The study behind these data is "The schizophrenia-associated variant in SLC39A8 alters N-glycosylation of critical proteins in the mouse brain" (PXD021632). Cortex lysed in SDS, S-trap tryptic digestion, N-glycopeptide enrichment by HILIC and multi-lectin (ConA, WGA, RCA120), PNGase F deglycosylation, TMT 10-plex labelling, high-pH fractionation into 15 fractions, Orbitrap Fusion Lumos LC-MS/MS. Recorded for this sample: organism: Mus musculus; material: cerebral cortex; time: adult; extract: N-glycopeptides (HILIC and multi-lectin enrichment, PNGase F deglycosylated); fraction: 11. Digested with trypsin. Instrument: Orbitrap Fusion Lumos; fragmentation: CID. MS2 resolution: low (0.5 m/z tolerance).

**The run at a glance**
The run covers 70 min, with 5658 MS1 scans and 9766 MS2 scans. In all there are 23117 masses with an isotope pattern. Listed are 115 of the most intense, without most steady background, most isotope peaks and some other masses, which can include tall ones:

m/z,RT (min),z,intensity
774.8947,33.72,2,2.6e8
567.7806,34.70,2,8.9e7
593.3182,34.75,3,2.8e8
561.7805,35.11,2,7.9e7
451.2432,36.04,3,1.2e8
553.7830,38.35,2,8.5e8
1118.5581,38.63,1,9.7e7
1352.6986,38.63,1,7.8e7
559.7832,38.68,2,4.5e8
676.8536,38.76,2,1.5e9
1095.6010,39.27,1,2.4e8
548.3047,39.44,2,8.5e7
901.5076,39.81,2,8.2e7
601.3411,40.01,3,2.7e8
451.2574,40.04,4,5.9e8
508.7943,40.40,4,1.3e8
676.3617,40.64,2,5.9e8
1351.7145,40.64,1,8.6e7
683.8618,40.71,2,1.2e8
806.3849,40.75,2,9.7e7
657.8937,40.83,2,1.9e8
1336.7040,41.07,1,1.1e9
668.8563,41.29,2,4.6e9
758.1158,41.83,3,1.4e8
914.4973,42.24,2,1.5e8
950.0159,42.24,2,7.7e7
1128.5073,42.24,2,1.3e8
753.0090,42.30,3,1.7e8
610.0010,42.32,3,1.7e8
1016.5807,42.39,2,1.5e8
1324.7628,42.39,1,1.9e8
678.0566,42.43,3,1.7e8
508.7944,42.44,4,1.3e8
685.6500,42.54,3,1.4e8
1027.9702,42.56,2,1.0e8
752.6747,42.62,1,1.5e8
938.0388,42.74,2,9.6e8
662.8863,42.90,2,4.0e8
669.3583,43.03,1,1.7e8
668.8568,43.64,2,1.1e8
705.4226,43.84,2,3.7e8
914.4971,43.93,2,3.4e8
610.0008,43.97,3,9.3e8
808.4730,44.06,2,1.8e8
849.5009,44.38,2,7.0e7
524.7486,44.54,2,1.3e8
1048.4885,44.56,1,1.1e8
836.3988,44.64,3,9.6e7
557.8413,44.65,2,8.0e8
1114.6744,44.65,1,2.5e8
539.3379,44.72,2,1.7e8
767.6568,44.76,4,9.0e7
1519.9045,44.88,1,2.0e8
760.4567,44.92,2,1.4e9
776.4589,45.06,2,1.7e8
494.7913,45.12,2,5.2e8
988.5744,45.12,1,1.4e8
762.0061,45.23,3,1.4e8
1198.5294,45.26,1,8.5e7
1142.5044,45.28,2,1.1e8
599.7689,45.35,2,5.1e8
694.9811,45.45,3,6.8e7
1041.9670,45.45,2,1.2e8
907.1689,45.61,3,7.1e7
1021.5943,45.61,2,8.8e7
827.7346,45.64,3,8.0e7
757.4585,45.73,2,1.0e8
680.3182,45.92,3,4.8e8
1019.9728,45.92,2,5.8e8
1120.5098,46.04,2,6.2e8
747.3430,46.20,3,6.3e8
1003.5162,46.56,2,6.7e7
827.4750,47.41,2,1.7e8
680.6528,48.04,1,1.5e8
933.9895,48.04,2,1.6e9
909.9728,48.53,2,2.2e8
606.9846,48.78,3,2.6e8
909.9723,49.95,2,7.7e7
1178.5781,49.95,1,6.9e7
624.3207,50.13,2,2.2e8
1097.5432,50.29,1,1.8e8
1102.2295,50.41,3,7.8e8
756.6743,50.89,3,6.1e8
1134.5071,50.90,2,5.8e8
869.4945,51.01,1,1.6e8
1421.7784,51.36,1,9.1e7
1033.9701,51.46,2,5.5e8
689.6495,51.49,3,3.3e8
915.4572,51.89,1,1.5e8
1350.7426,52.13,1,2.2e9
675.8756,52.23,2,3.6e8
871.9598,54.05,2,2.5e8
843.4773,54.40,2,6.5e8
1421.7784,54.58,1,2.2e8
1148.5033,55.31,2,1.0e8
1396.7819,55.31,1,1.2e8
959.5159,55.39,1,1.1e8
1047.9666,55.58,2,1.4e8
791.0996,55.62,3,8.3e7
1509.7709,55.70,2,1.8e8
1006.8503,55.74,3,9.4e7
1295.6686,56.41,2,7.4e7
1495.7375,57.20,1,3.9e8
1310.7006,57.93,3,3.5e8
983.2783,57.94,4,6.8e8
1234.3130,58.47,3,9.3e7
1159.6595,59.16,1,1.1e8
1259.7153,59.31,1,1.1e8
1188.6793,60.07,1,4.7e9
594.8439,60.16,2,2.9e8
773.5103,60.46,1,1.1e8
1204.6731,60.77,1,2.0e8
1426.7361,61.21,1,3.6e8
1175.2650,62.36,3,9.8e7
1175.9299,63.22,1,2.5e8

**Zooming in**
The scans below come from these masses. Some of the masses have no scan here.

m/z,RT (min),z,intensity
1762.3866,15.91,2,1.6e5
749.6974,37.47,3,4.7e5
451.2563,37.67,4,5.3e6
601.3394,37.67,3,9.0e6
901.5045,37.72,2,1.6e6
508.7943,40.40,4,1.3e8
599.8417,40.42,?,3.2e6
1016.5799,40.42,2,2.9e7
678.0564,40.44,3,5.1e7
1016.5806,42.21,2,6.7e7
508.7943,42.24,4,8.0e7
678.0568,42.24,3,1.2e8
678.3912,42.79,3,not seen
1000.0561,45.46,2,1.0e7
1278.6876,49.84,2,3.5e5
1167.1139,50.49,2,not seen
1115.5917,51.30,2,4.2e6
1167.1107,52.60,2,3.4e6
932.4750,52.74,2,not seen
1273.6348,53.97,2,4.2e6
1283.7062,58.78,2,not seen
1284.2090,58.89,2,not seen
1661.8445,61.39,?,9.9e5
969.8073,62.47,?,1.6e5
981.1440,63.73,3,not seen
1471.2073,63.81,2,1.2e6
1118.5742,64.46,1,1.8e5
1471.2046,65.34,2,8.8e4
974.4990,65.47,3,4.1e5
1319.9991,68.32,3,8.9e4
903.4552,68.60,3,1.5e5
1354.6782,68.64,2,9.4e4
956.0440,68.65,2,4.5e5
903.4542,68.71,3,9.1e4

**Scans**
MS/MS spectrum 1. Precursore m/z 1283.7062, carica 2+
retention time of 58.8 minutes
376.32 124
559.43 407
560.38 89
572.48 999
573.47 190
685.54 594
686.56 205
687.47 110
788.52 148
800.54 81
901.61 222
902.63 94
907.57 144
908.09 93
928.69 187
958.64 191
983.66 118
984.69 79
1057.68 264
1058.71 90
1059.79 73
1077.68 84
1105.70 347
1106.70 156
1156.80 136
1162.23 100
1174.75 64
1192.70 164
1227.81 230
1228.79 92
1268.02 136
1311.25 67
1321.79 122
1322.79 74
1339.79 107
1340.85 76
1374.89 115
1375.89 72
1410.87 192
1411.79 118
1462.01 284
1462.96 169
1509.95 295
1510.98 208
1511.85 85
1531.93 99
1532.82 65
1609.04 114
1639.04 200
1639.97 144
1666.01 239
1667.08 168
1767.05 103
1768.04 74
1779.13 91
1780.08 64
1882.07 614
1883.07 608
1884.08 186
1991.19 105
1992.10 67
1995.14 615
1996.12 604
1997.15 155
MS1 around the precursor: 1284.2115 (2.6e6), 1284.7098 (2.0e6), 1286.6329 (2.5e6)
Peptide: (tmt)-LTN(deam)QTLGFSFAVEQDIPVK(tmt)
Confidence in the match: 90%
Competing matches: (tmt)-LTNQ(deam)TLGFSFAVEQDIPVK(tmt) (5%)
Localization is not certain.
Matched peaks (top candidate):
376.32  y1
572.48  y3
685.54  y4
800.54  y5
928.69  y6
1057.68  y7
1156.80  y8
1227.81  y9
1374.89  y10
1462.01  y11
1609.04  y12
1666.01  y13
1779.13  y14
559.43  b3
687.47  b4
788.52  b5
901.61  b6
958.64  b7
1105.70  b8
1192.70  b9
1339.79  b10
1410.87  b11
1509.95  b12
1639.04  b13
1767.05  b14
1882.07  b15
1995.14  b16
1991.19  y16-17
1174.75  b9-18
1321.79  b10-18
1077.68  a8
560.38  b3 M+1
573.47  y3 M+1
686.56  y4 M+1
902.63  b6 M+1
1058.71  y7 M+1
1106.70  b8 M+1
1228.79  y9 M+1
1340.85  b10 M+1
1375.89  y10 M+1
1411.79  b11 M+1
1462.96  y11 M+1
1510.98  b12 M+1
1639.97  b13 M+1
1667.08  y13 M+1
1768.04  b14 M+1
1780.08  y14 M+1
1883.07  b15 M+1
1992.10  y16-17 M+1
1996.12  b16 M+1

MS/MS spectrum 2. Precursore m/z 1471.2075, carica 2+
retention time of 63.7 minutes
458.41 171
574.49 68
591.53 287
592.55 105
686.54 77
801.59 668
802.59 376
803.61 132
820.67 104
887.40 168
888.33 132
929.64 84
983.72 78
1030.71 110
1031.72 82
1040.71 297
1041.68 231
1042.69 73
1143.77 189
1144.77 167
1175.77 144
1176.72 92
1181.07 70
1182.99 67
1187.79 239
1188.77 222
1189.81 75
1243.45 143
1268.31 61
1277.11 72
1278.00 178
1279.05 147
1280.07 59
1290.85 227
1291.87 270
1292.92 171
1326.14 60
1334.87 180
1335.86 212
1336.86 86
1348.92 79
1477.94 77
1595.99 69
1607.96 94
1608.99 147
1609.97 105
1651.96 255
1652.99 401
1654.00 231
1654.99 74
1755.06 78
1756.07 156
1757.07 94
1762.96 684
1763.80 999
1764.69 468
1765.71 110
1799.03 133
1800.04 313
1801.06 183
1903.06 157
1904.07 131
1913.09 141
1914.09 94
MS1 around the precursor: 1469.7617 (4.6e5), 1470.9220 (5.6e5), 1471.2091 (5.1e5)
Peptide: (tmt)-EVPMN(deam)QTLFGEMFFGYNN(deam)QSK(tmt)
Confidence in the match: 70%
Competing matches: (tmt)-EVPMN(deam)QTLFGEMFFGYN(deam)NQSK(tmt) (15%); (tmt)-EVPMN(deam)QTLFGEMFFGYNNQ(deam)SK(tmt) (10%)
Localization is not certain.
Matched peaks (top candidate):
591.53  y3
820.67  y5
983.72  y6
1040.71  y7
1187.79  y8
1334.87  y9
1651.96  y12
1799.03  y13
458.41  b2
686.54  b4
801.59  b5
929.64  b6
1030.71  b7
1143.77  b8
1290.85  b9
1607.96  b12
1755.06  b13
574.49  y3-17
592.55  y3 M+1
802.59  b5 M+1
1031.72  b7 M+1
1041.68  y7 M+1
1144.77  b8 M+1
1188.77  y8 M+1

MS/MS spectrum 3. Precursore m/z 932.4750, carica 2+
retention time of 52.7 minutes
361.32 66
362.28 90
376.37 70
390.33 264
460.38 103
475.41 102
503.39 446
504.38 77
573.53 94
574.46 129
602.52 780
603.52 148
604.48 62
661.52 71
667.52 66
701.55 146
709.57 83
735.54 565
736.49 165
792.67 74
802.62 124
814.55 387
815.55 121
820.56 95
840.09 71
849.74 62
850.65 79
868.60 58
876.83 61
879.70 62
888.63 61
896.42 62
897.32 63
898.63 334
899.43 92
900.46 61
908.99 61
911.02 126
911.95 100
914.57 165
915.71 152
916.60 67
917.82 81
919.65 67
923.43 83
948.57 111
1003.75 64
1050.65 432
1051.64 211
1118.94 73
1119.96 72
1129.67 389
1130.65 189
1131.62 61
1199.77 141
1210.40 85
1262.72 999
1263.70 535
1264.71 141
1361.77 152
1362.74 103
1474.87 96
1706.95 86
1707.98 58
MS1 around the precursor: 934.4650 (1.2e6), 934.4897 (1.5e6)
Peptide: (tmt)-C(cam)LVPDTVN(deam)LSSSWR
Confidence in the match: 98%
Competing matches: -
Matched peaks:
361.32  y2
735.54  y6
850.65  y7
1050.65  y9
1262.72  y11
1361.77  y12
1474.87  y13
390.33  b1
503.39  b2
602.52  b3
814.55  b5
1129.67  b8
362.28  a1
475.41  a2
574.46  a3
923.43  parent-18^2
504.38  b2 M+1
603.52  b3 M+1
736.49  y6 M+1
815.55  b5 M+1
1051.64  y9 M+1
1130.65  b8 M+1
1263.70  y11 M+1
1362.74  y12 M+1

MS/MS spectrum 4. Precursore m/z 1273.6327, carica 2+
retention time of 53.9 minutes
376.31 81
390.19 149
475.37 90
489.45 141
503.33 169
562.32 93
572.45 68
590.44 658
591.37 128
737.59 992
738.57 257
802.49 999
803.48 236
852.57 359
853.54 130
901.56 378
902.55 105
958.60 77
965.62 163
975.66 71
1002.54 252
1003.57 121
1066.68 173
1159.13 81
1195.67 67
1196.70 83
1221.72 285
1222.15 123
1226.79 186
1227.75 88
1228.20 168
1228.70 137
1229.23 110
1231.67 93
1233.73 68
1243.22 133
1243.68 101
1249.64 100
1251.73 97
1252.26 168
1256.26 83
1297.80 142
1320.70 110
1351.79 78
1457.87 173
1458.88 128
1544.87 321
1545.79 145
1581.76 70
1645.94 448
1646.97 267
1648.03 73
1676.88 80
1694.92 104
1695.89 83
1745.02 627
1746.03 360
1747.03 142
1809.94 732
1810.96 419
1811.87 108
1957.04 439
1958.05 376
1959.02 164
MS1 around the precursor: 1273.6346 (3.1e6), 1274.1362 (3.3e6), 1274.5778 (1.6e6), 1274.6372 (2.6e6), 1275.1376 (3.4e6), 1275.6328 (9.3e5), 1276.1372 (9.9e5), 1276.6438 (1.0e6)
Peptide: (tmt)-C(cam)LSPN(deam)VTSC(cam)AC(cam)TIN(deam)FTLK(tmt)
Confidence in the match: 95%
Competing matches: -
Matched peaks:
376.31  y1
489.45  y2
737.59  y4
852.57  y5
965.62  y6
1066.68  y7
1226.79  y8
1297.80  y9
1457.87  y10
1544.87  y11
1645.94  y12
1745.02  y13
1957.04  y15
390.19  b1
503.33  b2
802.49  b5
901.56  b6
1002.54  b7
1249.64  b9
1320.70  b10
1581.76  b12
1694.92  b13
1809.94  b14
1231.67  b9-18
1676.88  b13-18
475.37  a2
562.32  a3
1221.72  a9
590.44  b3 or y3
738.57  y4 M+1
803.48  b5 M+1
853.54  y5 M+1
902.55  b6 M+1
1003.57  b7 M+1
1227.75  y8 M+1
1458.88  y10 M+1
1545.79  y11 M+1
1646.97  y12 M+1
1695.89  b13 M+1
1746.03  y13 M+1
1810.96  b14 M+1
1958.05  y15 M+1

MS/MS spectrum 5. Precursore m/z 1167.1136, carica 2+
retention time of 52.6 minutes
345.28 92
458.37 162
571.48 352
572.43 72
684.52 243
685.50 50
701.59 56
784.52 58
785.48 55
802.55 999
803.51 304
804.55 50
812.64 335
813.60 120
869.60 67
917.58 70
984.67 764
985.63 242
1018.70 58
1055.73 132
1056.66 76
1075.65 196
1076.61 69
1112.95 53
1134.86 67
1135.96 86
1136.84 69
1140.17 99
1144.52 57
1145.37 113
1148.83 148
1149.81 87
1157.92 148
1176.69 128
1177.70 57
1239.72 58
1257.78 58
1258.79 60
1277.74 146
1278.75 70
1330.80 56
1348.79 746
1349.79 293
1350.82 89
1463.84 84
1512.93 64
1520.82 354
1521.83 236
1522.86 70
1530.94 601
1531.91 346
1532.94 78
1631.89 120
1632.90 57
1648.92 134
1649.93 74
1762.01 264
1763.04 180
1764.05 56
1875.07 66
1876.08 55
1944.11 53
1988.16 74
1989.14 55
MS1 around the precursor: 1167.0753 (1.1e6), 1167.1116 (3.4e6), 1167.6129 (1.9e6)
Peptide: (tmt)-DLILQGDATTGTDGNLELTR via the M+1 peak
Confidence in the match: 99%
Competing matches: -
Matched peaks:
802.55  y7
917.58  y8
1018.70  y9
1075.65  y10
1176.69  y11
1277.74  y12
1348.79  y13
1463.84  y14
1520.82  y15
1648.92  y16
1762.01  y17
1875.07  y18
1988.16  y19
345.28  b1
458.37  b2
571.48  b3
684.52  b4
812.64  b5
869.60  b6
984.67  b7
1055.73  b8
1257.78  b10
1530.94  b13
1944.11  b17
784.52  y7-18
1330.80  y13-18
1631.89  y16-17
1239.72  b10-18
1512.93  b13-18
1157.92  parent-18^2
572.43  b3 M+1
685.50  b4 M+1
803.51  y7 M+1
813.60  b5 M+1
985.63  b7 M+1
1056.66  b8 M+1
1076.61  y10 M+1
1177.70  y11 M+1
1278.75  y12 M+1
1349.79  y13 M+1
1521.83  y15 M+1
1531.91  b13 M+1
1632.90  y16-17 M+1
1649.93  y16 M+1
1763.04  y17 M+1
1876.08  y18 M+1
1989.14  y19 M+1

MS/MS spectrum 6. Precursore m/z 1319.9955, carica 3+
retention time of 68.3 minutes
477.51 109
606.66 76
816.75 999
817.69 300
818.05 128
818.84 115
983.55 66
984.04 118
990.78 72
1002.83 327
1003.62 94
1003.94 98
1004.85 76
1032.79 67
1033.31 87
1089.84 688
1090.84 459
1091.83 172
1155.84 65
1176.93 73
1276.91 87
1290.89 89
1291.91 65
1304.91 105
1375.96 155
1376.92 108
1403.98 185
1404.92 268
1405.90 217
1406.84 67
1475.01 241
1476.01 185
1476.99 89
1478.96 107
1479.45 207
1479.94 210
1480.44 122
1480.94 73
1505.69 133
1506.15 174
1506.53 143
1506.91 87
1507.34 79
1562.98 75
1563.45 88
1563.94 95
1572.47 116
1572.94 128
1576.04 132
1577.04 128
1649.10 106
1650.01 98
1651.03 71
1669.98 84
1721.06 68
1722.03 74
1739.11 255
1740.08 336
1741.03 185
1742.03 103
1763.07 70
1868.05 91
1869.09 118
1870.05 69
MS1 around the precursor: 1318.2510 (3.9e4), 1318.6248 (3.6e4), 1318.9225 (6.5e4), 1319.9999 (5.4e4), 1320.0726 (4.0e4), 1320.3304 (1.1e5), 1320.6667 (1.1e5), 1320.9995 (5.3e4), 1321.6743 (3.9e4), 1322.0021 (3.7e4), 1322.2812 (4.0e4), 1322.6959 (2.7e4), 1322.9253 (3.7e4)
Peptide: (tmt)-SAN(deam)LTC(cam)LVSNLATYETLN(deam)ISWASQSGEPLETK(tmt)
Confidence in the match: 45%
Competing matches: (tmt)-SAN(deam)LTC(cam)LVSN(deam)LATYETLNISWASQSGEPLETK(tmt) (20%); (tmt)-SANLTC(cam)LVSN(deam)LATYETLN(deam)ISWASQSGEPLETK(tmt) (10%); (tmt)-SAN(deam)LTC(cam)LVSNLATYETLNISWASQ(deam)SGEPLETK(tmt) (10%)
Localization is not certain.
Matched peaks (top candidate):
477.51  y2
606.66  y3
816.75  y5
1002.83  y7
1304.91  y10
1375.96  y11
1649.10  y13
990.78  b7
1176.93  b9
1290.89  b10
1403.98  b11
1475.01  b12
1576.04  b13
1739.11  b14
1868.05  b15
1155.84  b19^2
1478.96  b25^2
1721.06  b14-18
1032.79  b17-18^2
1562.98  b27-18^2
1089.84  y8 or b8
817.69  y5 M+1
1291.91  b10 M+1
1376.92  y11 M+1
1476.01  b12 M+1
1577.04  b13 M+1
1650.01  y13 M+1
1740.08  b14 M+1
1869.09  b15 M+1

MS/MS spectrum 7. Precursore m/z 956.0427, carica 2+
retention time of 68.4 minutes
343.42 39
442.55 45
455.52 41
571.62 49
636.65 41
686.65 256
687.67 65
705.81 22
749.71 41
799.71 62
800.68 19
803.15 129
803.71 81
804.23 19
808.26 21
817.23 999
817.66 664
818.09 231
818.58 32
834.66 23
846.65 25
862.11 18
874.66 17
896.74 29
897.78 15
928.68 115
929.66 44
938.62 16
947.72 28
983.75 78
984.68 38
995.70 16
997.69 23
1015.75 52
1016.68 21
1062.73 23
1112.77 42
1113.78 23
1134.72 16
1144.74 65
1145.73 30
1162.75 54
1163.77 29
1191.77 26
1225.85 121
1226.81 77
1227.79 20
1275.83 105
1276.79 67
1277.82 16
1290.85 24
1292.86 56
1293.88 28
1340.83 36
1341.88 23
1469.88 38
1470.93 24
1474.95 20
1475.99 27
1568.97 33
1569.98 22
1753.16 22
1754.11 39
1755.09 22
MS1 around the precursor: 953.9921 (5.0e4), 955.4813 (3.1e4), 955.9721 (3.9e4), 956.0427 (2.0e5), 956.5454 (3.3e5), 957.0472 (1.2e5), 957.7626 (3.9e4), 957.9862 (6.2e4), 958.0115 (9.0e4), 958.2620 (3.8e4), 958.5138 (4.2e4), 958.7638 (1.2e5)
Peptide: (tmt)-LVEDLESFLK(tmt)PY
Confidence in the match: 99%
Competing matches: -
Matched peaks:
636.65  y3
749.71  y4
896.74  y5
983.75  y6
1112.77  y7
1225.85  y8
1340.83  y9
1469.88  y10
1568.97  y11
343.42  b1
442.55  b2
571.62  b3
686.65  b4
799.71  b5
928.68  b6
1015.75  b7
1162.75  b8
1275.83  b9
817.23  b10^2
997.69  b7-18
1144.74  b8-18
687.67  b4 M+1
800.68  b5 M+1
897.78  y5 M+1
929.66  b6 M+1
984.68  y6 M+1
1016.68  b7 M+1
1113.78  y7 M+1
1145.73  b8-18 M+1
1163.77  b8 M+1
1226.81  y8 M+1
1276.79  b9 M+1
1341.88  y9 M+1
1470.93  y10 M+1
1569.98  y11 M+1

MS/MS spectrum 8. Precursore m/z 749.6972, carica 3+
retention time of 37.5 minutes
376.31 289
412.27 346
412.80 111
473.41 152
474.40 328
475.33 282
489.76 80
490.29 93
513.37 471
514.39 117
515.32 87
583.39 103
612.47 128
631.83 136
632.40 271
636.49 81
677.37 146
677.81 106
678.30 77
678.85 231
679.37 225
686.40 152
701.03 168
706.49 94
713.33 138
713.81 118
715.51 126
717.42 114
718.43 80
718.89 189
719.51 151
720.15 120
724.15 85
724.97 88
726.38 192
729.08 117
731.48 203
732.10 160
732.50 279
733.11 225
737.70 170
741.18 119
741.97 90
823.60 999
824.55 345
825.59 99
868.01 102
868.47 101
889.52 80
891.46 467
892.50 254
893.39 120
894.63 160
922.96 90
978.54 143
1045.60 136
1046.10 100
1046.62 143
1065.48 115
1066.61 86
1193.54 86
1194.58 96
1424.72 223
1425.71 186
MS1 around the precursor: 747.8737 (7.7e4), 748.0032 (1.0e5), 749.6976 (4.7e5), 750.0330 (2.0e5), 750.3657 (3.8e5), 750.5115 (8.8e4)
Peptide: (tmt)-EIC(cam)SGN(deam)SSQC(cam)APNVHK(tmt)
Confidence in the match: 95%
Competing matches: -
Matched peaks:
376.31  y1
513.37  y2
612.47  y3
726.38  y4
823.60  y5
412.27  y5^2
894.63  y6
678.85  y10^2
632.40  b3
719.51  b4
891.46  b6
978.54  b7
1065.48  b8
1193.54  b9
677.37  b10^2
1424.72  b11
868.01  b14^2
514.39  y2 M+1
824.55  y5 M+1
892.50  b6 M+1
1066.61  b8 M+1
1425.71  b11 M+1

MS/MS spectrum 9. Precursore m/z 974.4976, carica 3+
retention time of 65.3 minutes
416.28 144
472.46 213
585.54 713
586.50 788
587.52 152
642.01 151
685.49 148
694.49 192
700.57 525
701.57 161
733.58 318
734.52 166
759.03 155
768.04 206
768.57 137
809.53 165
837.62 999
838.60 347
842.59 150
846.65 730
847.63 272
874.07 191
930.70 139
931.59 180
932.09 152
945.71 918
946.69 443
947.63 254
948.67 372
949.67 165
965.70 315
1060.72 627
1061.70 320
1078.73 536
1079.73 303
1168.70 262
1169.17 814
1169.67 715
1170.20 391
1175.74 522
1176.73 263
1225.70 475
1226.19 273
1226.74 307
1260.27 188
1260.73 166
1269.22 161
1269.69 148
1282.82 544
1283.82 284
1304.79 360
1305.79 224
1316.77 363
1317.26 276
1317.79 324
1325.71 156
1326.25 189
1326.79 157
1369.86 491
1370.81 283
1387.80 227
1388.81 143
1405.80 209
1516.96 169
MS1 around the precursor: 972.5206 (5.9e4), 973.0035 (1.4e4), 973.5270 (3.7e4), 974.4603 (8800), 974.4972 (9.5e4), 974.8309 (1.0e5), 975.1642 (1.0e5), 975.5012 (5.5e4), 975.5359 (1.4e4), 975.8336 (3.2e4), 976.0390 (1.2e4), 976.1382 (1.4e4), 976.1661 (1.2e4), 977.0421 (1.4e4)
Peptide: (tmt)-LQDFLVDN(deam)ETFSGFLQHN(deam)LSLPR
Confidence in the match: 98%
Competing matches: -
Matched peaks:
472.46  y4
585.54  y5
700.57  y6
837.62  y7
965.70  y8
1078.73  y9
1282.82  y11
642.01  y11^2
1369.86  y12
685.49  y12^2
1516.96  y13
759.03  y13^2
809.53  y14^2
874.07  y15^2
931.59  y16^2
1168.70  y20^2
586.50  b3
733.58  b4
846.65  b5
945.71  b6
1060.72  b7
1175.74  b8
1304.79  b9
1405.80  b10
1269.22  b20^2
1325.71  b21^2
948.67  y8-17
1387.80  b10-18
768.04  b11-18^2
1260.27  b20-18^2
1316.77  b21-18^2
1225.70  b19^2 or y10
587.52  b3 M+1
701.57  y6 M+1
734.52  b4 M+1
838.60  y7 M+1
847.63  b5 M+1
946.69  b6 M+1
949.67  y8-17 M+1
1061.70  b7 M+1
1079.73  y9 M+1
1176.73  b8 M+1
1283.82  y11 M+1
1305.79  b9 M+1
1370.81  y12 M+1

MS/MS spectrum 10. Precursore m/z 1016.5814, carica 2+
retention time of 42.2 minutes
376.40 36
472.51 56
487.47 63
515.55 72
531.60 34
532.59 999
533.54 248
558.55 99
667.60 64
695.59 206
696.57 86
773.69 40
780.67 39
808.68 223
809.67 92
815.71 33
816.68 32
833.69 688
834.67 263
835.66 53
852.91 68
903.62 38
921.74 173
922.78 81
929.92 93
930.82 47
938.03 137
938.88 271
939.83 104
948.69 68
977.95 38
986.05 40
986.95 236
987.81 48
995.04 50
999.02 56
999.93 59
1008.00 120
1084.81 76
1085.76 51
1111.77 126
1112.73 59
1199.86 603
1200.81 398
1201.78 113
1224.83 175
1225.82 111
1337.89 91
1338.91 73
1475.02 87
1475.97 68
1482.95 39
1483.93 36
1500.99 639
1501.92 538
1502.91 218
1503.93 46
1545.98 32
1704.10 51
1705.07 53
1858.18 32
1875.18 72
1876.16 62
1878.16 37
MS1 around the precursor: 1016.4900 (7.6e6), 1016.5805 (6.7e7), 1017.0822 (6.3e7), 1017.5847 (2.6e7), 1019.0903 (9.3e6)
Peptide: (tmt)-VGTAHIIYN(deam)SVDK(tmt)R
Confidence in the match: 99%
Competing matches: -
Matched peaks:
532.59  y2
833.69  y5
948.69  y6
1111.77  y7
1224.83  y8
1337.89  y9
1475.02  y10
1545.98  y11
773.69  y11^2
1704.10  y13
487.47  b3
558.55  b4
695.59  b5
808.68  b6
921.74  b7
1084.81  b8
1199.86  b9
1500.99  b12
1858.18  b13
929.92  b13^2
515.55  y2-17
815.71  y5-18
903.62  b7-18
1482.95  b12-18
667.60  a5
780.67  a6
1008.00  parent-18^2
533.54  y2 M+1
696.57  b5 M+1
809.67  b6 M+1
834.67  y5 M+1
922.78  b7 M+1
1085.76  b8 M+1
1112.73  y7 M+1
1200.81  b9 M+1
1225.82  y8 M+1
1338.91  y9 M+1
1475.97  y10 M+1
1501.92  b12 M+1
1705.07  y13 M+1

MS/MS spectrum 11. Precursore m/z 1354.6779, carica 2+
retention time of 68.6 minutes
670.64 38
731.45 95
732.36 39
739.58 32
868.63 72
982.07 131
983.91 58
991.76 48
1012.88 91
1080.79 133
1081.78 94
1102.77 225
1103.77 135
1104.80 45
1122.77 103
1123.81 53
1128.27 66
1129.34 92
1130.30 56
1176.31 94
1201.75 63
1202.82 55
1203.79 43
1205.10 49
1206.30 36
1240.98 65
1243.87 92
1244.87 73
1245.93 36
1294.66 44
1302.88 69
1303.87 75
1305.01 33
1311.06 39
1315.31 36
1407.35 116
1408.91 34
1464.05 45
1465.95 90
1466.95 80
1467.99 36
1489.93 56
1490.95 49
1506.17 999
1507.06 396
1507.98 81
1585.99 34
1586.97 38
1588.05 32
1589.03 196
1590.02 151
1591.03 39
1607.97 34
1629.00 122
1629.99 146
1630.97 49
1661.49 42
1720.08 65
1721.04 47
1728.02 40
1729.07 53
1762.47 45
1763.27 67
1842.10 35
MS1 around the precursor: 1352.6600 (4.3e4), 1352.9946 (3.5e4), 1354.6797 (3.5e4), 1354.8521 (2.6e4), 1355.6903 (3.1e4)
Peptide: (tmt)-HGWEELVYYTVPLIQEMESR
Confidence in the match: 90%
Competing matches: -
Matched peaks:
1102.77  y9
1201.75  y10
1302.88  y11
1465.95  y12
1629.00  y13
1728.02  y14
739.58  b4
868.63  b5
1080.79  b7
1243.87  b8
1489.93  b10-18
1589.03  b11-18
1081.78  b7 M+1
1103.77  y9 M+1
1202.82  y10 M+1
1244.87  b8 M+1
1466.95  y12 M+1
1590.02  b11-18 M+1
1629.99  y13 M+1
1729.07  y14 M+1

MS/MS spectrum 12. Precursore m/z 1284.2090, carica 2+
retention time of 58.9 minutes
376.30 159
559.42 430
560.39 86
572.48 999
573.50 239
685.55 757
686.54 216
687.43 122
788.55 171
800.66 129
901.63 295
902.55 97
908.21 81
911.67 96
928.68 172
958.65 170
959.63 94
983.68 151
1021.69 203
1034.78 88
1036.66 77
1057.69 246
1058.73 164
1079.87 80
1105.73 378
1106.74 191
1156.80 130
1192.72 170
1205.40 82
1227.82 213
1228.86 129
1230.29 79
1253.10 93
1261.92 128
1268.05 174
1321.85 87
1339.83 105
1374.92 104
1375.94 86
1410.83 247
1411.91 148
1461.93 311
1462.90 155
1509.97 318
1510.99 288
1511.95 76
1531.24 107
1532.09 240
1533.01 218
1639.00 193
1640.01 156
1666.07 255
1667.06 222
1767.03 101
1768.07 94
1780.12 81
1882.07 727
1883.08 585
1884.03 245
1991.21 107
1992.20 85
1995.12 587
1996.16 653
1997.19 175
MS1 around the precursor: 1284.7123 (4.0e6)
Peptide: (tmt)-LTN(deam)QTLGFSFAVEQDIPVK(tmt) via the M+1 peak
Confidence in the match: 85%
Competing matches: -
Matched peaks:
376.30  y1
572.48  y3
685.55  y4
800.66  y5
928.68  y6
1057.69  y7
1156.80  y8
1227.82  y9
1374.92  y10
1461.93  y11
1666.07  y13
559.42  b3
788.55  b5
901.63  b6
958.65  b7
1105.73  b8
1192.72  b9
1339.83  b10
1410.83  b11
1509.97  b12
1639.00  b13
1767.03  b14
1882.07  b15
1995.12  b16
911.67  y6-17
1991.21  y16-17
1321.85  b10-18
560.39  b3 M+1
573.50  y3 M+1
686.54  y4 M+1
902.55  b6 M+1
959.63  b7 M+1
1058.73  y7 M+1
1106.74  b8 M+1
1228.86  y9 M+1
1375.94  y10 M+1
1411.91  b11 M+1
1462.90  y11 M+1
1510.99  b12 M+1
1640.01  b13 M+1
1667.06  y13 M+1
1768.07  b14 M+1
1883.08  b15 M+1
1992.20  y16-17 M+1
1996.16  b16 M+1

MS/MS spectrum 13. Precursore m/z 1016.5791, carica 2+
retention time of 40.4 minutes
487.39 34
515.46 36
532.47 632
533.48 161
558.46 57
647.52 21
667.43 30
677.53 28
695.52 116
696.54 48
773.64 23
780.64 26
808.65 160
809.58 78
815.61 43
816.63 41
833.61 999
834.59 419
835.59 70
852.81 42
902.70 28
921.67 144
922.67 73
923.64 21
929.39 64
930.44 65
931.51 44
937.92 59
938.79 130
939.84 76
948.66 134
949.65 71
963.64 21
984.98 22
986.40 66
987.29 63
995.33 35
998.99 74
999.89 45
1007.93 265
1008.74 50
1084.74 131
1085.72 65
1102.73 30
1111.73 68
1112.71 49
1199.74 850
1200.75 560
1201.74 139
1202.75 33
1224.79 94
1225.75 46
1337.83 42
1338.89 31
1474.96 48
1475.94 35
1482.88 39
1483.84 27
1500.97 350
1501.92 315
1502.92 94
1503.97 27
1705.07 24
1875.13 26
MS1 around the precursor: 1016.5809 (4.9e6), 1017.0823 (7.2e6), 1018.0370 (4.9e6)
The same precursor as scan 10, but 2 min earlier. Shared peaks include that scan's y2, y5, y6, y7, y8, y9, y10 and y11^2.
Peptide: (tmt)-VGTAHIIYN(deam)SVDK(tmt)R
Confidence in the match: 99%
Competing matches: -
Matched peaks:
532.47  y2
647.52  y3
833.61  y5
948.66  y6
1111.73  y7
1224.79  y8
1337.83  y9
1474.96  y10
773.64  y11^2
852.81  y13^2
487.39  b3
558.46  b4
695.52  b5
808.65  b6
921.67  b7
1084.74  b8
1199.74  b9
1500.97  b12
515.46  y2-17
815.61  y5-18
677.53  b5-18
1482.88  b12-18
667.43  a5
780.64  a6
1007.93  parent-18^2
533.48  y2 M+1
696.54  b5 M+1
809.58  b6 M+1
834.59  y5 M+1
922.67  b7 M+1
949.65  y6 M+1
1085.72  b8 M+1
1112.71  y7 M+1
1200.75  b9 M+1
1225.75  y8 M+1
1338.89  y9 M+1
1475.94  y10 M+1
1501.92  b12 M+1

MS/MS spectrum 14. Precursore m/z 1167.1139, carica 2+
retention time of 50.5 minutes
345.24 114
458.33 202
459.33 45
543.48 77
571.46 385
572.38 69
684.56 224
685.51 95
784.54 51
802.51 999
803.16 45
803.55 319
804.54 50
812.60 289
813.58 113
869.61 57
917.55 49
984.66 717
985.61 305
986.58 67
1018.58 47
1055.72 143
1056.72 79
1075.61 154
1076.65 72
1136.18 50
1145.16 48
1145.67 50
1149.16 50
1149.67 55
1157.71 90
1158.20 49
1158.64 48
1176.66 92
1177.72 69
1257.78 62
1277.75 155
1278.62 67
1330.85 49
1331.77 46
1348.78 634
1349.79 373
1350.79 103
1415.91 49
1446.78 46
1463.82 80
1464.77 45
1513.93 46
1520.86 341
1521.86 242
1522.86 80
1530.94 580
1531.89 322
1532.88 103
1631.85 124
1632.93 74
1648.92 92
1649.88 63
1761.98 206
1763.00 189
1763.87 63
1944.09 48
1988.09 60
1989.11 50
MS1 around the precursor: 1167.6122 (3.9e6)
Peptide: (tmt)-DLILQGDATTGTDGNLELTR via the M+1 peak
Confidence in the match: 99%
Competing matches: -
Matched peaks:
802.51  y7
917.55  y8
1018.58  y9
1075.61  y10
1176.66  y11
1277.75  y12
1348.78  y13
1463.82  y14
1520.86  y15
1648.92  y16
1761.98  y17
1988.09  y19
345.24  b1
458.33  b2
571.46  b3
684.56  b4
812.60  b5
869.61  b6
984.66  b7
1055.72  b8
1257.78  b10
1415.91  b12
1530.94  b13
1944.09  b17
1330.85  y13-18
1446.78  y14-17
1631.85  y16-17
1513.93  b13-17
543.48  a3
1157.71  parent-18^2
459.33  b2 M+1
572.38  b3 M+1
685.51  b4 M+1
813.58  b5 M+1
985.61  b7 M+1
1056.72  b8 M+1
1076.65  y10 M+1
1177.72  y11 M+1
1278.62  y12 M+1
1349.79  y13 M+1
1464.77  y14 M+1
1521.86  y15 M+1
1531.89  b13 M+1
1632.93  y16-17 M+1
1649.88  y16 M+1
1763.00  y17 M+1
1989.11  y19 M+1

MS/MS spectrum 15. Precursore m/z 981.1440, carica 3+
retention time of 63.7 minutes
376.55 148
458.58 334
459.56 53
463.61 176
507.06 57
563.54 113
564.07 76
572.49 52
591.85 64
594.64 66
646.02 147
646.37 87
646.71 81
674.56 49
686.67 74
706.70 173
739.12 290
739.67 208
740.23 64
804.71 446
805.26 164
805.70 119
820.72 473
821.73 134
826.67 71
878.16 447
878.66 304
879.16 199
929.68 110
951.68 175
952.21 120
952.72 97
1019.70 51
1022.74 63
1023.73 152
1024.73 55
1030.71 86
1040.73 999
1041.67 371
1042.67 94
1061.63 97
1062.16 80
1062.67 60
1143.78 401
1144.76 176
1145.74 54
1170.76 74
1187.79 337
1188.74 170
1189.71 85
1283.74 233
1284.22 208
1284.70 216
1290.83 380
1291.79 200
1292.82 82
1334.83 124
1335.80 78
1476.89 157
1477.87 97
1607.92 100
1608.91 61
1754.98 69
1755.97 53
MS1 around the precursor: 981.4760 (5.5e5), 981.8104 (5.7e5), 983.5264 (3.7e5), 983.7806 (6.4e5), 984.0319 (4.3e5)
Peptide: (tmt)-EVPMN(deam)QTLFGEMFFGYNN(deam)QSK(tmt)
Confidence in the match: 55%
Competing matches: (tmt)-EVPMNQ(deam)TLFGEMFFGYNN(deam)QSK(tmt) (20%); (tmt)-EVPMN(deam)QTLFGEMFFGYN(deam)NQSK(tmt) (10%); (tmt)-EVPMN(deam)QTLFGEMFFGYNNQ(deam)SK(tmt) (5%)
Localization is not certain.
Matched peaks (top candidate):
376.55  y1
463.61  y2
706.70  y4
820.72  y5
1040.73  y7
1187.79  y8
594.64  y8^2
1334.83  y9
826.67  y12^2
458.58  b2
686.67  b4
929.68  b6
1030.71  b7
1143.78  b8
572.49  b8^2
1290.83  b9
646.02  b9^2
674.56  b10^2
1476.89  b11
739.12  b11^2
1607.92  b12
804.71  b12^2
1754.98  b13
878.16  b13^2
951.68  b14^2
1061.63  b16^2
1022.74  y7-18
1023.73  y7-17
1170.76  y8-17
459.56  b2 M+1
821.73  y5 M+1
1024.73  y7-17 M+1
1041.67  y7 M+1
1144.76  b8 M+1
1188.74  y8 M+1
1291.79  b9 M+1
1335.80  y9 M+1
1477.87  b11 M+1
1608.91  b12 M+1
1755.97  b13 M+1

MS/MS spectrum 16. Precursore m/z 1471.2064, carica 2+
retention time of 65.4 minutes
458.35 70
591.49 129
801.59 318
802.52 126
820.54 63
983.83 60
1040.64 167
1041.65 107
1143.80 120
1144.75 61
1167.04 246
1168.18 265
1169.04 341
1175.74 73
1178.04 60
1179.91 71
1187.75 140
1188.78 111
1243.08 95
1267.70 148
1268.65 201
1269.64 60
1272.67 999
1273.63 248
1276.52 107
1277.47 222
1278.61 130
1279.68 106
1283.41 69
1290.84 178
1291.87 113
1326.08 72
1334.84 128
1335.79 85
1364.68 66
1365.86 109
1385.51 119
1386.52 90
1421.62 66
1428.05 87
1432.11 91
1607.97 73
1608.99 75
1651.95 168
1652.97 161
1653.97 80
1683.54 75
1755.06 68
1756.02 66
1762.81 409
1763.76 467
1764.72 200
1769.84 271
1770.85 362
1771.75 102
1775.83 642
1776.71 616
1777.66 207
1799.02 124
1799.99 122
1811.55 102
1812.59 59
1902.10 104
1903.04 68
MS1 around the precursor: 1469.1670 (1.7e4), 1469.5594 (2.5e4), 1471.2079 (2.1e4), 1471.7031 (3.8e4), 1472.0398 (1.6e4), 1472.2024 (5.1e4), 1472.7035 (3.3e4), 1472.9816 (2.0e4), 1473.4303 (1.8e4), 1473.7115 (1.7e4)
Peptide: (tmt)-EVPMN(deam)QTLFGEMFFGYNN(deam)QSK(tmt)
Confidence in the match: 70%
Competing matches: (tmt)-EVPMN(deam)QTLFGEMFFGYN(deam)NQSK(tmt) (20%)
Localization is not certain.
Matched peaks (top candidate):
591.49  y3
820.54  y5
983.83  y6
1040.64  y7
1187.75  y8
1334.84  y9
1651.95  y12
1799.02  y13
458.35  b2
801.59  b5
1143.80  b8
1290.84  b9
1607.97  b12
1755.06  b13
1902.10  b14
1283.41  y20-18^2
1272.67  b9-18
802.52  b5 M+1
1041.65  y7 M+1
1144.75  b8 M+1
1188.78  y8 M+1
1273.63  b9-18 M+1
1291.87  b9 M+1
1335.79  y9 M+1
1608.99  b12 M+1
1652.97  y12 M+1
1756.02  b13 M+1
1799.99  y13 M+1
1903.04  b14 M+1

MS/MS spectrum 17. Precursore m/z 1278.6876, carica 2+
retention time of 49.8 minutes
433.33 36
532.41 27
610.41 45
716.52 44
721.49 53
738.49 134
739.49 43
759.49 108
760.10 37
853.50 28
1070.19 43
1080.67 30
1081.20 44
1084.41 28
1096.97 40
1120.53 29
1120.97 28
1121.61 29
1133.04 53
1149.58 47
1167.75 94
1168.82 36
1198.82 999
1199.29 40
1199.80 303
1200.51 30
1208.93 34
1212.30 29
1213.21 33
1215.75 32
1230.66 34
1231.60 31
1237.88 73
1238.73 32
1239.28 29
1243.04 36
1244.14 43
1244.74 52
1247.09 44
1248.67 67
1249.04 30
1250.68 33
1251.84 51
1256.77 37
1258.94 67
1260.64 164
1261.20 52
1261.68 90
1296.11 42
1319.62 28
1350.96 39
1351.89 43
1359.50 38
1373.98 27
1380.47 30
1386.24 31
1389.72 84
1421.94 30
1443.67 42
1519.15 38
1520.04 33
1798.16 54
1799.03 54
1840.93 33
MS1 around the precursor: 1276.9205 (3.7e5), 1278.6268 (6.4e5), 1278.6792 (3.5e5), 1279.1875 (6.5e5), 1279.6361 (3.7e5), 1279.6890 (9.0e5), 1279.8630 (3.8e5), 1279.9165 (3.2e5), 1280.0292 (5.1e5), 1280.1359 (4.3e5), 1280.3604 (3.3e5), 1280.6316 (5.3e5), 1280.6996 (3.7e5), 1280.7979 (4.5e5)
Peptide: (tmt)-TTLVDNNTWN(deam)NSHIALVGK(tmt)
Confidence in the match: 60%
Competing matches: -
Matched peaks:
433.33  y2
532.41  y3
716.52  y5
1167.75  y9
759.49  b5
1389.72  b10
1840.93  b14
1256.77  b9-18
1168.82  y9 M+1

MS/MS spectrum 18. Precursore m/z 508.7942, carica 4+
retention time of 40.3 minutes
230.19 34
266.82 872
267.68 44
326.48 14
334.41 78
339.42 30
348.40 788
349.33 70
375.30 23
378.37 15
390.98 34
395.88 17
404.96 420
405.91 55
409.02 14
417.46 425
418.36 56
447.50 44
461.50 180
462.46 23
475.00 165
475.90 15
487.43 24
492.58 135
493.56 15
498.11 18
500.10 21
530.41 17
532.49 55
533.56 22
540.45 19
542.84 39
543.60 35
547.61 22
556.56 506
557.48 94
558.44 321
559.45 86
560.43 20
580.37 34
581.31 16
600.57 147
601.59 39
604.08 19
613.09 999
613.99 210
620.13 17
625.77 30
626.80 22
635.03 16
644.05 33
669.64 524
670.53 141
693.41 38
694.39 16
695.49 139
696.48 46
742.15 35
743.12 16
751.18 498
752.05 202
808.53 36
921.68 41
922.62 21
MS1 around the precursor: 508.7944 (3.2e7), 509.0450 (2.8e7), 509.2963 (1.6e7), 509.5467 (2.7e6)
Same neutral mass as scan 10, at another charge, but 2 min earlier. Shared peaks include scan 10's b3, b4, b5, b6, b7 and y2.
Peptide: (tmt)-VGTAHIIYN(deam)SVDK(tmt)R
Confidence in the match: 98%
Competing matches: -
Matched peaks:
532.49  y2
266.82  y2^2
417.46  y5^2
475.00  y6^2
556.56  y7^2
613.09  y8^2
669.64  y9^2
492.58  y10^3
487.43  b3
558.44  b4
695.49  b5
348.40  b5^2
808.53  b6
404.96  b6^2
921.68  b7
461.50  b7^2
542.84  b8^2
600.57  b9^2
644.05  b10^2
693.41  b11^2
751.18  b12^2
533.56  y2 M+1
559.45  b4 M+1
696.48  b5 M+1
922.62  b7 M+1

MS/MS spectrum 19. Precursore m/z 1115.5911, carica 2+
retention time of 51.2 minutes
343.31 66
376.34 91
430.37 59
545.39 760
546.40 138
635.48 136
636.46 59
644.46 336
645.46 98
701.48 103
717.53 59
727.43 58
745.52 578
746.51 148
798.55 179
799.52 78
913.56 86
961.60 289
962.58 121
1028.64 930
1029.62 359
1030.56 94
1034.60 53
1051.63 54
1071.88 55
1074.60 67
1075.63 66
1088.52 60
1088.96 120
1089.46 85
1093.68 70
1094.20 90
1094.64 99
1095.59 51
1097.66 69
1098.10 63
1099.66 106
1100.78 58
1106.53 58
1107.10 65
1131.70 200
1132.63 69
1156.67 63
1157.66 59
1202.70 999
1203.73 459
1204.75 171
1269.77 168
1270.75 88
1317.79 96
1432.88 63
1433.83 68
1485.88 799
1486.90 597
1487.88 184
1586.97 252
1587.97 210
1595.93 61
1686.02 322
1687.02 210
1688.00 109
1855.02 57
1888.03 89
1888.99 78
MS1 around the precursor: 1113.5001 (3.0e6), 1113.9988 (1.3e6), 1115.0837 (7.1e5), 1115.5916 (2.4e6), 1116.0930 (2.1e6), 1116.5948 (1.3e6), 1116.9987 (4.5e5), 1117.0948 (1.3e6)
Peptide: (tmt)-ISN(deam)VTPADAGIYYC(cam)VK(tmt)
Confidence in the match: 99%
Competing matches: -
Matched peaks:
376.34  y1
635.48  y3
798.55  y4
961.60  y5
1074.60  y6
1131.70  y7
1202.70  y8
1317.79  y9
1485.88  y11
1586.97  y12
1686.02  y13
1888.03  y15
343.31  b1
430.37  b2
545.39  b3
644.46  b4
745.52  b5
913.56  b7
1028.64  b8
1099.66  b9
1156.67  b10
1269.77  b11
1432.88  b12
1595.93  b13
1855.02  b15
727.43  b5-18
717.53  a5
546.40  b3 M+1
636.46  y3 M+1
645.46  b4 M+1
746.51  b5 M+1
799.52  y4 M+1
962.58  y5 M+1
1029.62  b8 M+1
1100.78  b9 M+1
1132.63  y7 M+1
1203.73  y8 M+1
1270.75  b11 M+1
1433.83  b12 M+1
1486.90  y11 M+1
1587.97  y12 M+1
1687.02  y13 M+1
1888.99  y15 M+1

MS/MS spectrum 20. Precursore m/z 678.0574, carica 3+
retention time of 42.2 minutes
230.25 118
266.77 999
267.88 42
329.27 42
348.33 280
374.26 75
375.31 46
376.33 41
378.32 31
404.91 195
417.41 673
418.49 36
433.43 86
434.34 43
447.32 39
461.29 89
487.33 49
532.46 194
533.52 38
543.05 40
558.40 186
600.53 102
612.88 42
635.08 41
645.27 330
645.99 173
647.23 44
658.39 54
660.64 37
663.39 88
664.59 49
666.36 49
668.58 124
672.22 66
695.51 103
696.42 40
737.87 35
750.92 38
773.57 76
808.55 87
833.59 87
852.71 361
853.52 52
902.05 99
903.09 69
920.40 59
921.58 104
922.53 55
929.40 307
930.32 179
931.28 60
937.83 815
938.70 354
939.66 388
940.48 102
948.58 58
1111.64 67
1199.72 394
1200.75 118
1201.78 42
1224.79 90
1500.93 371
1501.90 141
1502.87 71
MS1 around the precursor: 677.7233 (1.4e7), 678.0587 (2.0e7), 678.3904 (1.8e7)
Same neutral mass as scan 10, in a different charge state and at about the same time. Shared peaks include that scan's b9, b12, y2, y5, y6, y7, y8 and y11^2.
Peptide: (tmt)-VGTAHIIYN(deam)SVDK(tmt)R
Confidence in the match: 99%
Competing matches: -
Matched peaks:
532.46  y2
266.77  y2^2
833.59  y5
417.41  y5^2
948.58  y6
1111.64  y7
1224.79  y8
612.88  y8^2
737.87  y10^2
773.57  y11^2
852.71  y13^2
329.27  b1
487.33  b3
558.40  b4
695.51  b5
348.33  b5^2
808.55  b6
404.91  b6^2
921.58  b7
461.29  b7^2
543.05  b8^2
1199.72  b9
600.53  b9^2
1500.93  b12
750.92  b12^2
929.40  b13^2
660.64  y9-18^2
635.08  b10-18^2
672.22  parent-18^3
533.52  y2 M+1
696.42  b5 M+1
922.53  b7 M+1
1200.75  b9 M+1
1501.90  b12 M+1

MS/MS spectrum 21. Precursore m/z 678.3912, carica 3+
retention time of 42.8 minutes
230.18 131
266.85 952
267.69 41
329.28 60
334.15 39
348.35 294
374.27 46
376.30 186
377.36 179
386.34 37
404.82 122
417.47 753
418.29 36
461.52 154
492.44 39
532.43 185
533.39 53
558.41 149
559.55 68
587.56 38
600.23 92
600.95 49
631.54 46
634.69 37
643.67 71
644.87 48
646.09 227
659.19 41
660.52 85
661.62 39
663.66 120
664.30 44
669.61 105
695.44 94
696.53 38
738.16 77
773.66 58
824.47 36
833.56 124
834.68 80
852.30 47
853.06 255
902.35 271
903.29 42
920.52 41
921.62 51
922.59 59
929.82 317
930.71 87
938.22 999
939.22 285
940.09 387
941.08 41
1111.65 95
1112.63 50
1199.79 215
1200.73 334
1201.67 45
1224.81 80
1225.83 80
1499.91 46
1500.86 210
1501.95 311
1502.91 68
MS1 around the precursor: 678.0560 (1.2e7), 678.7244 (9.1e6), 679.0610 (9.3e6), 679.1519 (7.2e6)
Peptide: (tmt)-VGTAHIIYN(deam)SVDK(tmt)R via the M+1 peak
Confidence in the match: 90%
Competing matches: -
Matched peaks:
532.43  y2
266.85  y2^2
833.56  y5
417.47  y5^2
1111.65  y7
1224.81  y8
669.61  y9^2
738.16  y10^2
773.66  y11^2
329.28  b1
386.34  b2
558.41  b4
695.44  b5
348.35  b5^2
404.82  b6^2
921.62  b7
461.52  b7^2
1199.79  b9
600.23  b9^2
1500.86  b12
929.82  b13^2
660.52  y9-18^2
533.39  y2 M+1
559.55  b4 M+1
696.53  b5 M+1
834.68  y5 M+1
1112.63  y7 M+1

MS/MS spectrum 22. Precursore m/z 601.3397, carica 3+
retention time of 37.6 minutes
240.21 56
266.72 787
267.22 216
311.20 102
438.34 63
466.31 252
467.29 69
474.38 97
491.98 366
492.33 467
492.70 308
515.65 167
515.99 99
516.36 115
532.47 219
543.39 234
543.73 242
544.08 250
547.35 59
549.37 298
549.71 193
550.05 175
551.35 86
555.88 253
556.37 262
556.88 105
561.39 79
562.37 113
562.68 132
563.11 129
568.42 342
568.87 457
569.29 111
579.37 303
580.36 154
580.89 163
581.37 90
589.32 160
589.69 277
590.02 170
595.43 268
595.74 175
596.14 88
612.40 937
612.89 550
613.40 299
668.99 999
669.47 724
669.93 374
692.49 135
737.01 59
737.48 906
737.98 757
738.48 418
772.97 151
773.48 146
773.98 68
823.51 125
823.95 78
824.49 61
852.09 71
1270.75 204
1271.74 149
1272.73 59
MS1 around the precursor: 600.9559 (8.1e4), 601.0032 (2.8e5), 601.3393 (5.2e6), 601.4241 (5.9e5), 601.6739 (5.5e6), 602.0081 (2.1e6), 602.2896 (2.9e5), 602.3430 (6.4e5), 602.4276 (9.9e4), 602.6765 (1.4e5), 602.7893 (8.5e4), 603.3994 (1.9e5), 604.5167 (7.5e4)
Relative to scan 13, the neutral mass is about 230.15 Da lighter. Shared peaks include that scan's y2. Moved by the same mass, divided by the ion's charge: that scan's b12 to 1270.75, y13^2 to 737.48 (y10^2 here).
Peptide: VGTAHIIYNSVDK(tmt)R
Confidence in the match: 99%
Competing matches: -
Matched peaks:
532.47  y2
266.72  y2^2
474.38  y6^2
555.88  y7^2
612.40  y8^2
668.99  y9^2
737.48  y10^2
492.33  y10^3
772.97  y11^2
515.99  y11^3
823.51  y12^2
549.37  y12^3
852.09  y13^2
568.42  y13^3
466.31  b5
579.37  b6
692.49  b7
1270.75  b12
240.21  b3-18
311.20  b4-18
561.39  b6-18
438.34  a5
551.35  a6
595.43  parent-18^3
467.29  b5 M+1
580.36  b6 M+1
1271.74  b12 M+1

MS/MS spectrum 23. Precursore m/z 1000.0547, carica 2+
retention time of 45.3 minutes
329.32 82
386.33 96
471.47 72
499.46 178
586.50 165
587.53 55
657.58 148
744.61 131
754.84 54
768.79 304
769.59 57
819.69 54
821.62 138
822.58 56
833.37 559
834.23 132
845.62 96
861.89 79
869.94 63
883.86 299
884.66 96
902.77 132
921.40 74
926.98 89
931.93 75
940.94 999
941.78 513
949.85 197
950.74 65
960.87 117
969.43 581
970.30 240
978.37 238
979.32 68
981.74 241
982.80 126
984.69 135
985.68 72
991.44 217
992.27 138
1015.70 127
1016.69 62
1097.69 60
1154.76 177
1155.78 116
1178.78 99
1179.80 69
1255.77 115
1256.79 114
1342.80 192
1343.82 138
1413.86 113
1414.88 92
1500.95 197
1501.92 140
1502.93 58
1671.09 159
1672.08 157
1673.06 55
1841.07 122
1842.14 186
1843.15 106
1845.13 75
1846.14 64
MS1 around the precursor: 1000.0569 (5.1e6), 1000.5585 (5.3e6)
Peptide: (tmt)-VGLSASTGLYK(tmt)ETNT
Confidence in the match: 99%
Competing matches: -
Matched peaks:
821.62  y5
984.69  y6
1097.69  y7
1154.76  y8
1255.77  y9
1342.80  y10
1413.86  y11
1500.95  y12
1671.09  y14
329.32  b1
386.33  b2
499.46  b3
586.50  b4
657.58  b5
744.61  b6
845.62  b7
902.77  b8
1015.70  b9
1178.78  b10
768.79  b11^2
833.37  b12^2
883.86  b13^2
940.94  b14^2
471.47  a3
991.44  parent-18^2
587.53  b4 M+1
822.58  y5 M+1
985.68  y6 M+1
1016.69  b9 M+1
1155.78  y8 M+1
1179.80  b10 M+1
1256.79  y9 M+1
1343.82  y10 M+1
1414.88  y11 M+1
1501.92  y12 M+1
1672.08  y14 M+1

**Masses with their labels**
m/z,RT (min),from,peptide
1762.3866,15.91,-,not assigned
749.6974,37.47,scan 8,(tmt)-EIC(cam)SGN(deam)SSQC(cam)APNVHK(tmt)
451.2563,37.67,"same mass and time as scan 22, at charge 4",VGTAHIIYNSVDK(tmt)R
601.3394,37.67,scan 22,VGTAHIIYNSVDK(tmt)R
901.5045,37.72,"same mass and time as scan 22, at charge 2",VGTAHIIYNSVDK(tmt)R
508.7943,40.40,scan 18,(tmt)-VGTAHIIYN(deam)SVDK(tmt)R
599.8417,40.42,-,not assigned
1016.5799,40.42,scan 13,(tmt)-VGTAHIIYN(deam)SVDK(tmt)R
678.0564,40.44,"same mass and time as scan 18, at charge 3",(tmt)-VGTAHIIYN(deam)SVDK(tmt)R
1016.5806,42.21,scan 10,(tmt)-VGTAHIIYN(deam)SVDK(tmt)R
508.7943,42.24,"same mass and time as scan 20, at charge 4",(tmt)-VGTAHIIYN(deam)SVDK(tmt)R
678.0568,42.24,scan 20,(tmt)-VGTAHIIYN(deam)SVDK(tmt)R
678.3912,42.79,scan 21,(tmt)-VGTAHIIYN(deam)SVDK(tmt)R via the M+1 peak
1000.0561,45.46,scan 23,(tmt)-VGLSASTGLYK(tmt)ETNT
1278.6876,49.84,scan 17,(tmt)-TTLVDNNTWN(deam)NSHIALVGK(tmt) (uncertain)
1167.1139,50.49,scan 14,(tmt)-DLILQGDATTGTDGNLELTR via the M+1 peak
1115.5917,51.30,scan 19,(tmt)-ISN(deam)VTPADAGIYYC(cam)VK(tmt)
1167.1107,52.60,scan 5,(tmt)-DLILQGDATTGTDGNLELTR via the M+1 peak
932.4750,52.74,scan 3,(tmt)-C(cam)LVPDTVN(deam)LSSSWR
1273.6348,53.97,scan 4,(tmt)-C(cam)LSPN(deam)VTSC(cam)AC(cam)TIN(deam)FTLK(tmt)
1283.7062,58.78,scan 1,(tmt)-LTN(deam)QTLGFSFAVEQDIPVK(tmt) (site uncertain)
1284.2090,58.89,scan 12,(tmt)-LTN(deam)QTLGFSFAVEQDIPVK(tmt) via the M+1 peak
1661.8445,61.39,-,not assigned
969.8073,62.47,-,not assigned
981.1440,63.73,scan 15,(tmt)-EVPMN(deam)QTLFGEMFFGYNN(deam)QSK(tmt) (site uncertain)
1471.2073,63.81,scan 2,(tmt)-EVPMN(deam)QTLFGEMFFGYNN(deam)QSK(tmt) (site uncertain)
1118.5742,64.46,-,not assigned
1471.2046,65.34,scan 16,(tmt)-EVPMN(deam)QTLFGEMFFGYNN(deam)QSK(tmt) (site uncertain)
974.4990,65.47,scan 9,(tmt)-LQDFLVDN(deam)ETFSGFLQHN(deam)LSLPR
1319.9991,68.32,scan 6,(tmt)-SAN(deam)LTC(cam)LVSNLATYETLN(deam)ISWASQSGEPLETK(tmt) (site uncertain)
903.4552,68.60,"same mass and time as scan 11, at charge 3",(tmt)-HGWEELVYYTVPLIQEMESR
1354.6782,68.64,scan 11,(tmt)-HGWEELVYYTVPLIQEMESR
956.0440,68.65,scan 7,(tmt)-LVEDLESFLK(tmt)PY
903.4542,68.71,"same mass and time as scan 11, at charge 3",(tmt)-HGWEELVYYTVPLIQEMESR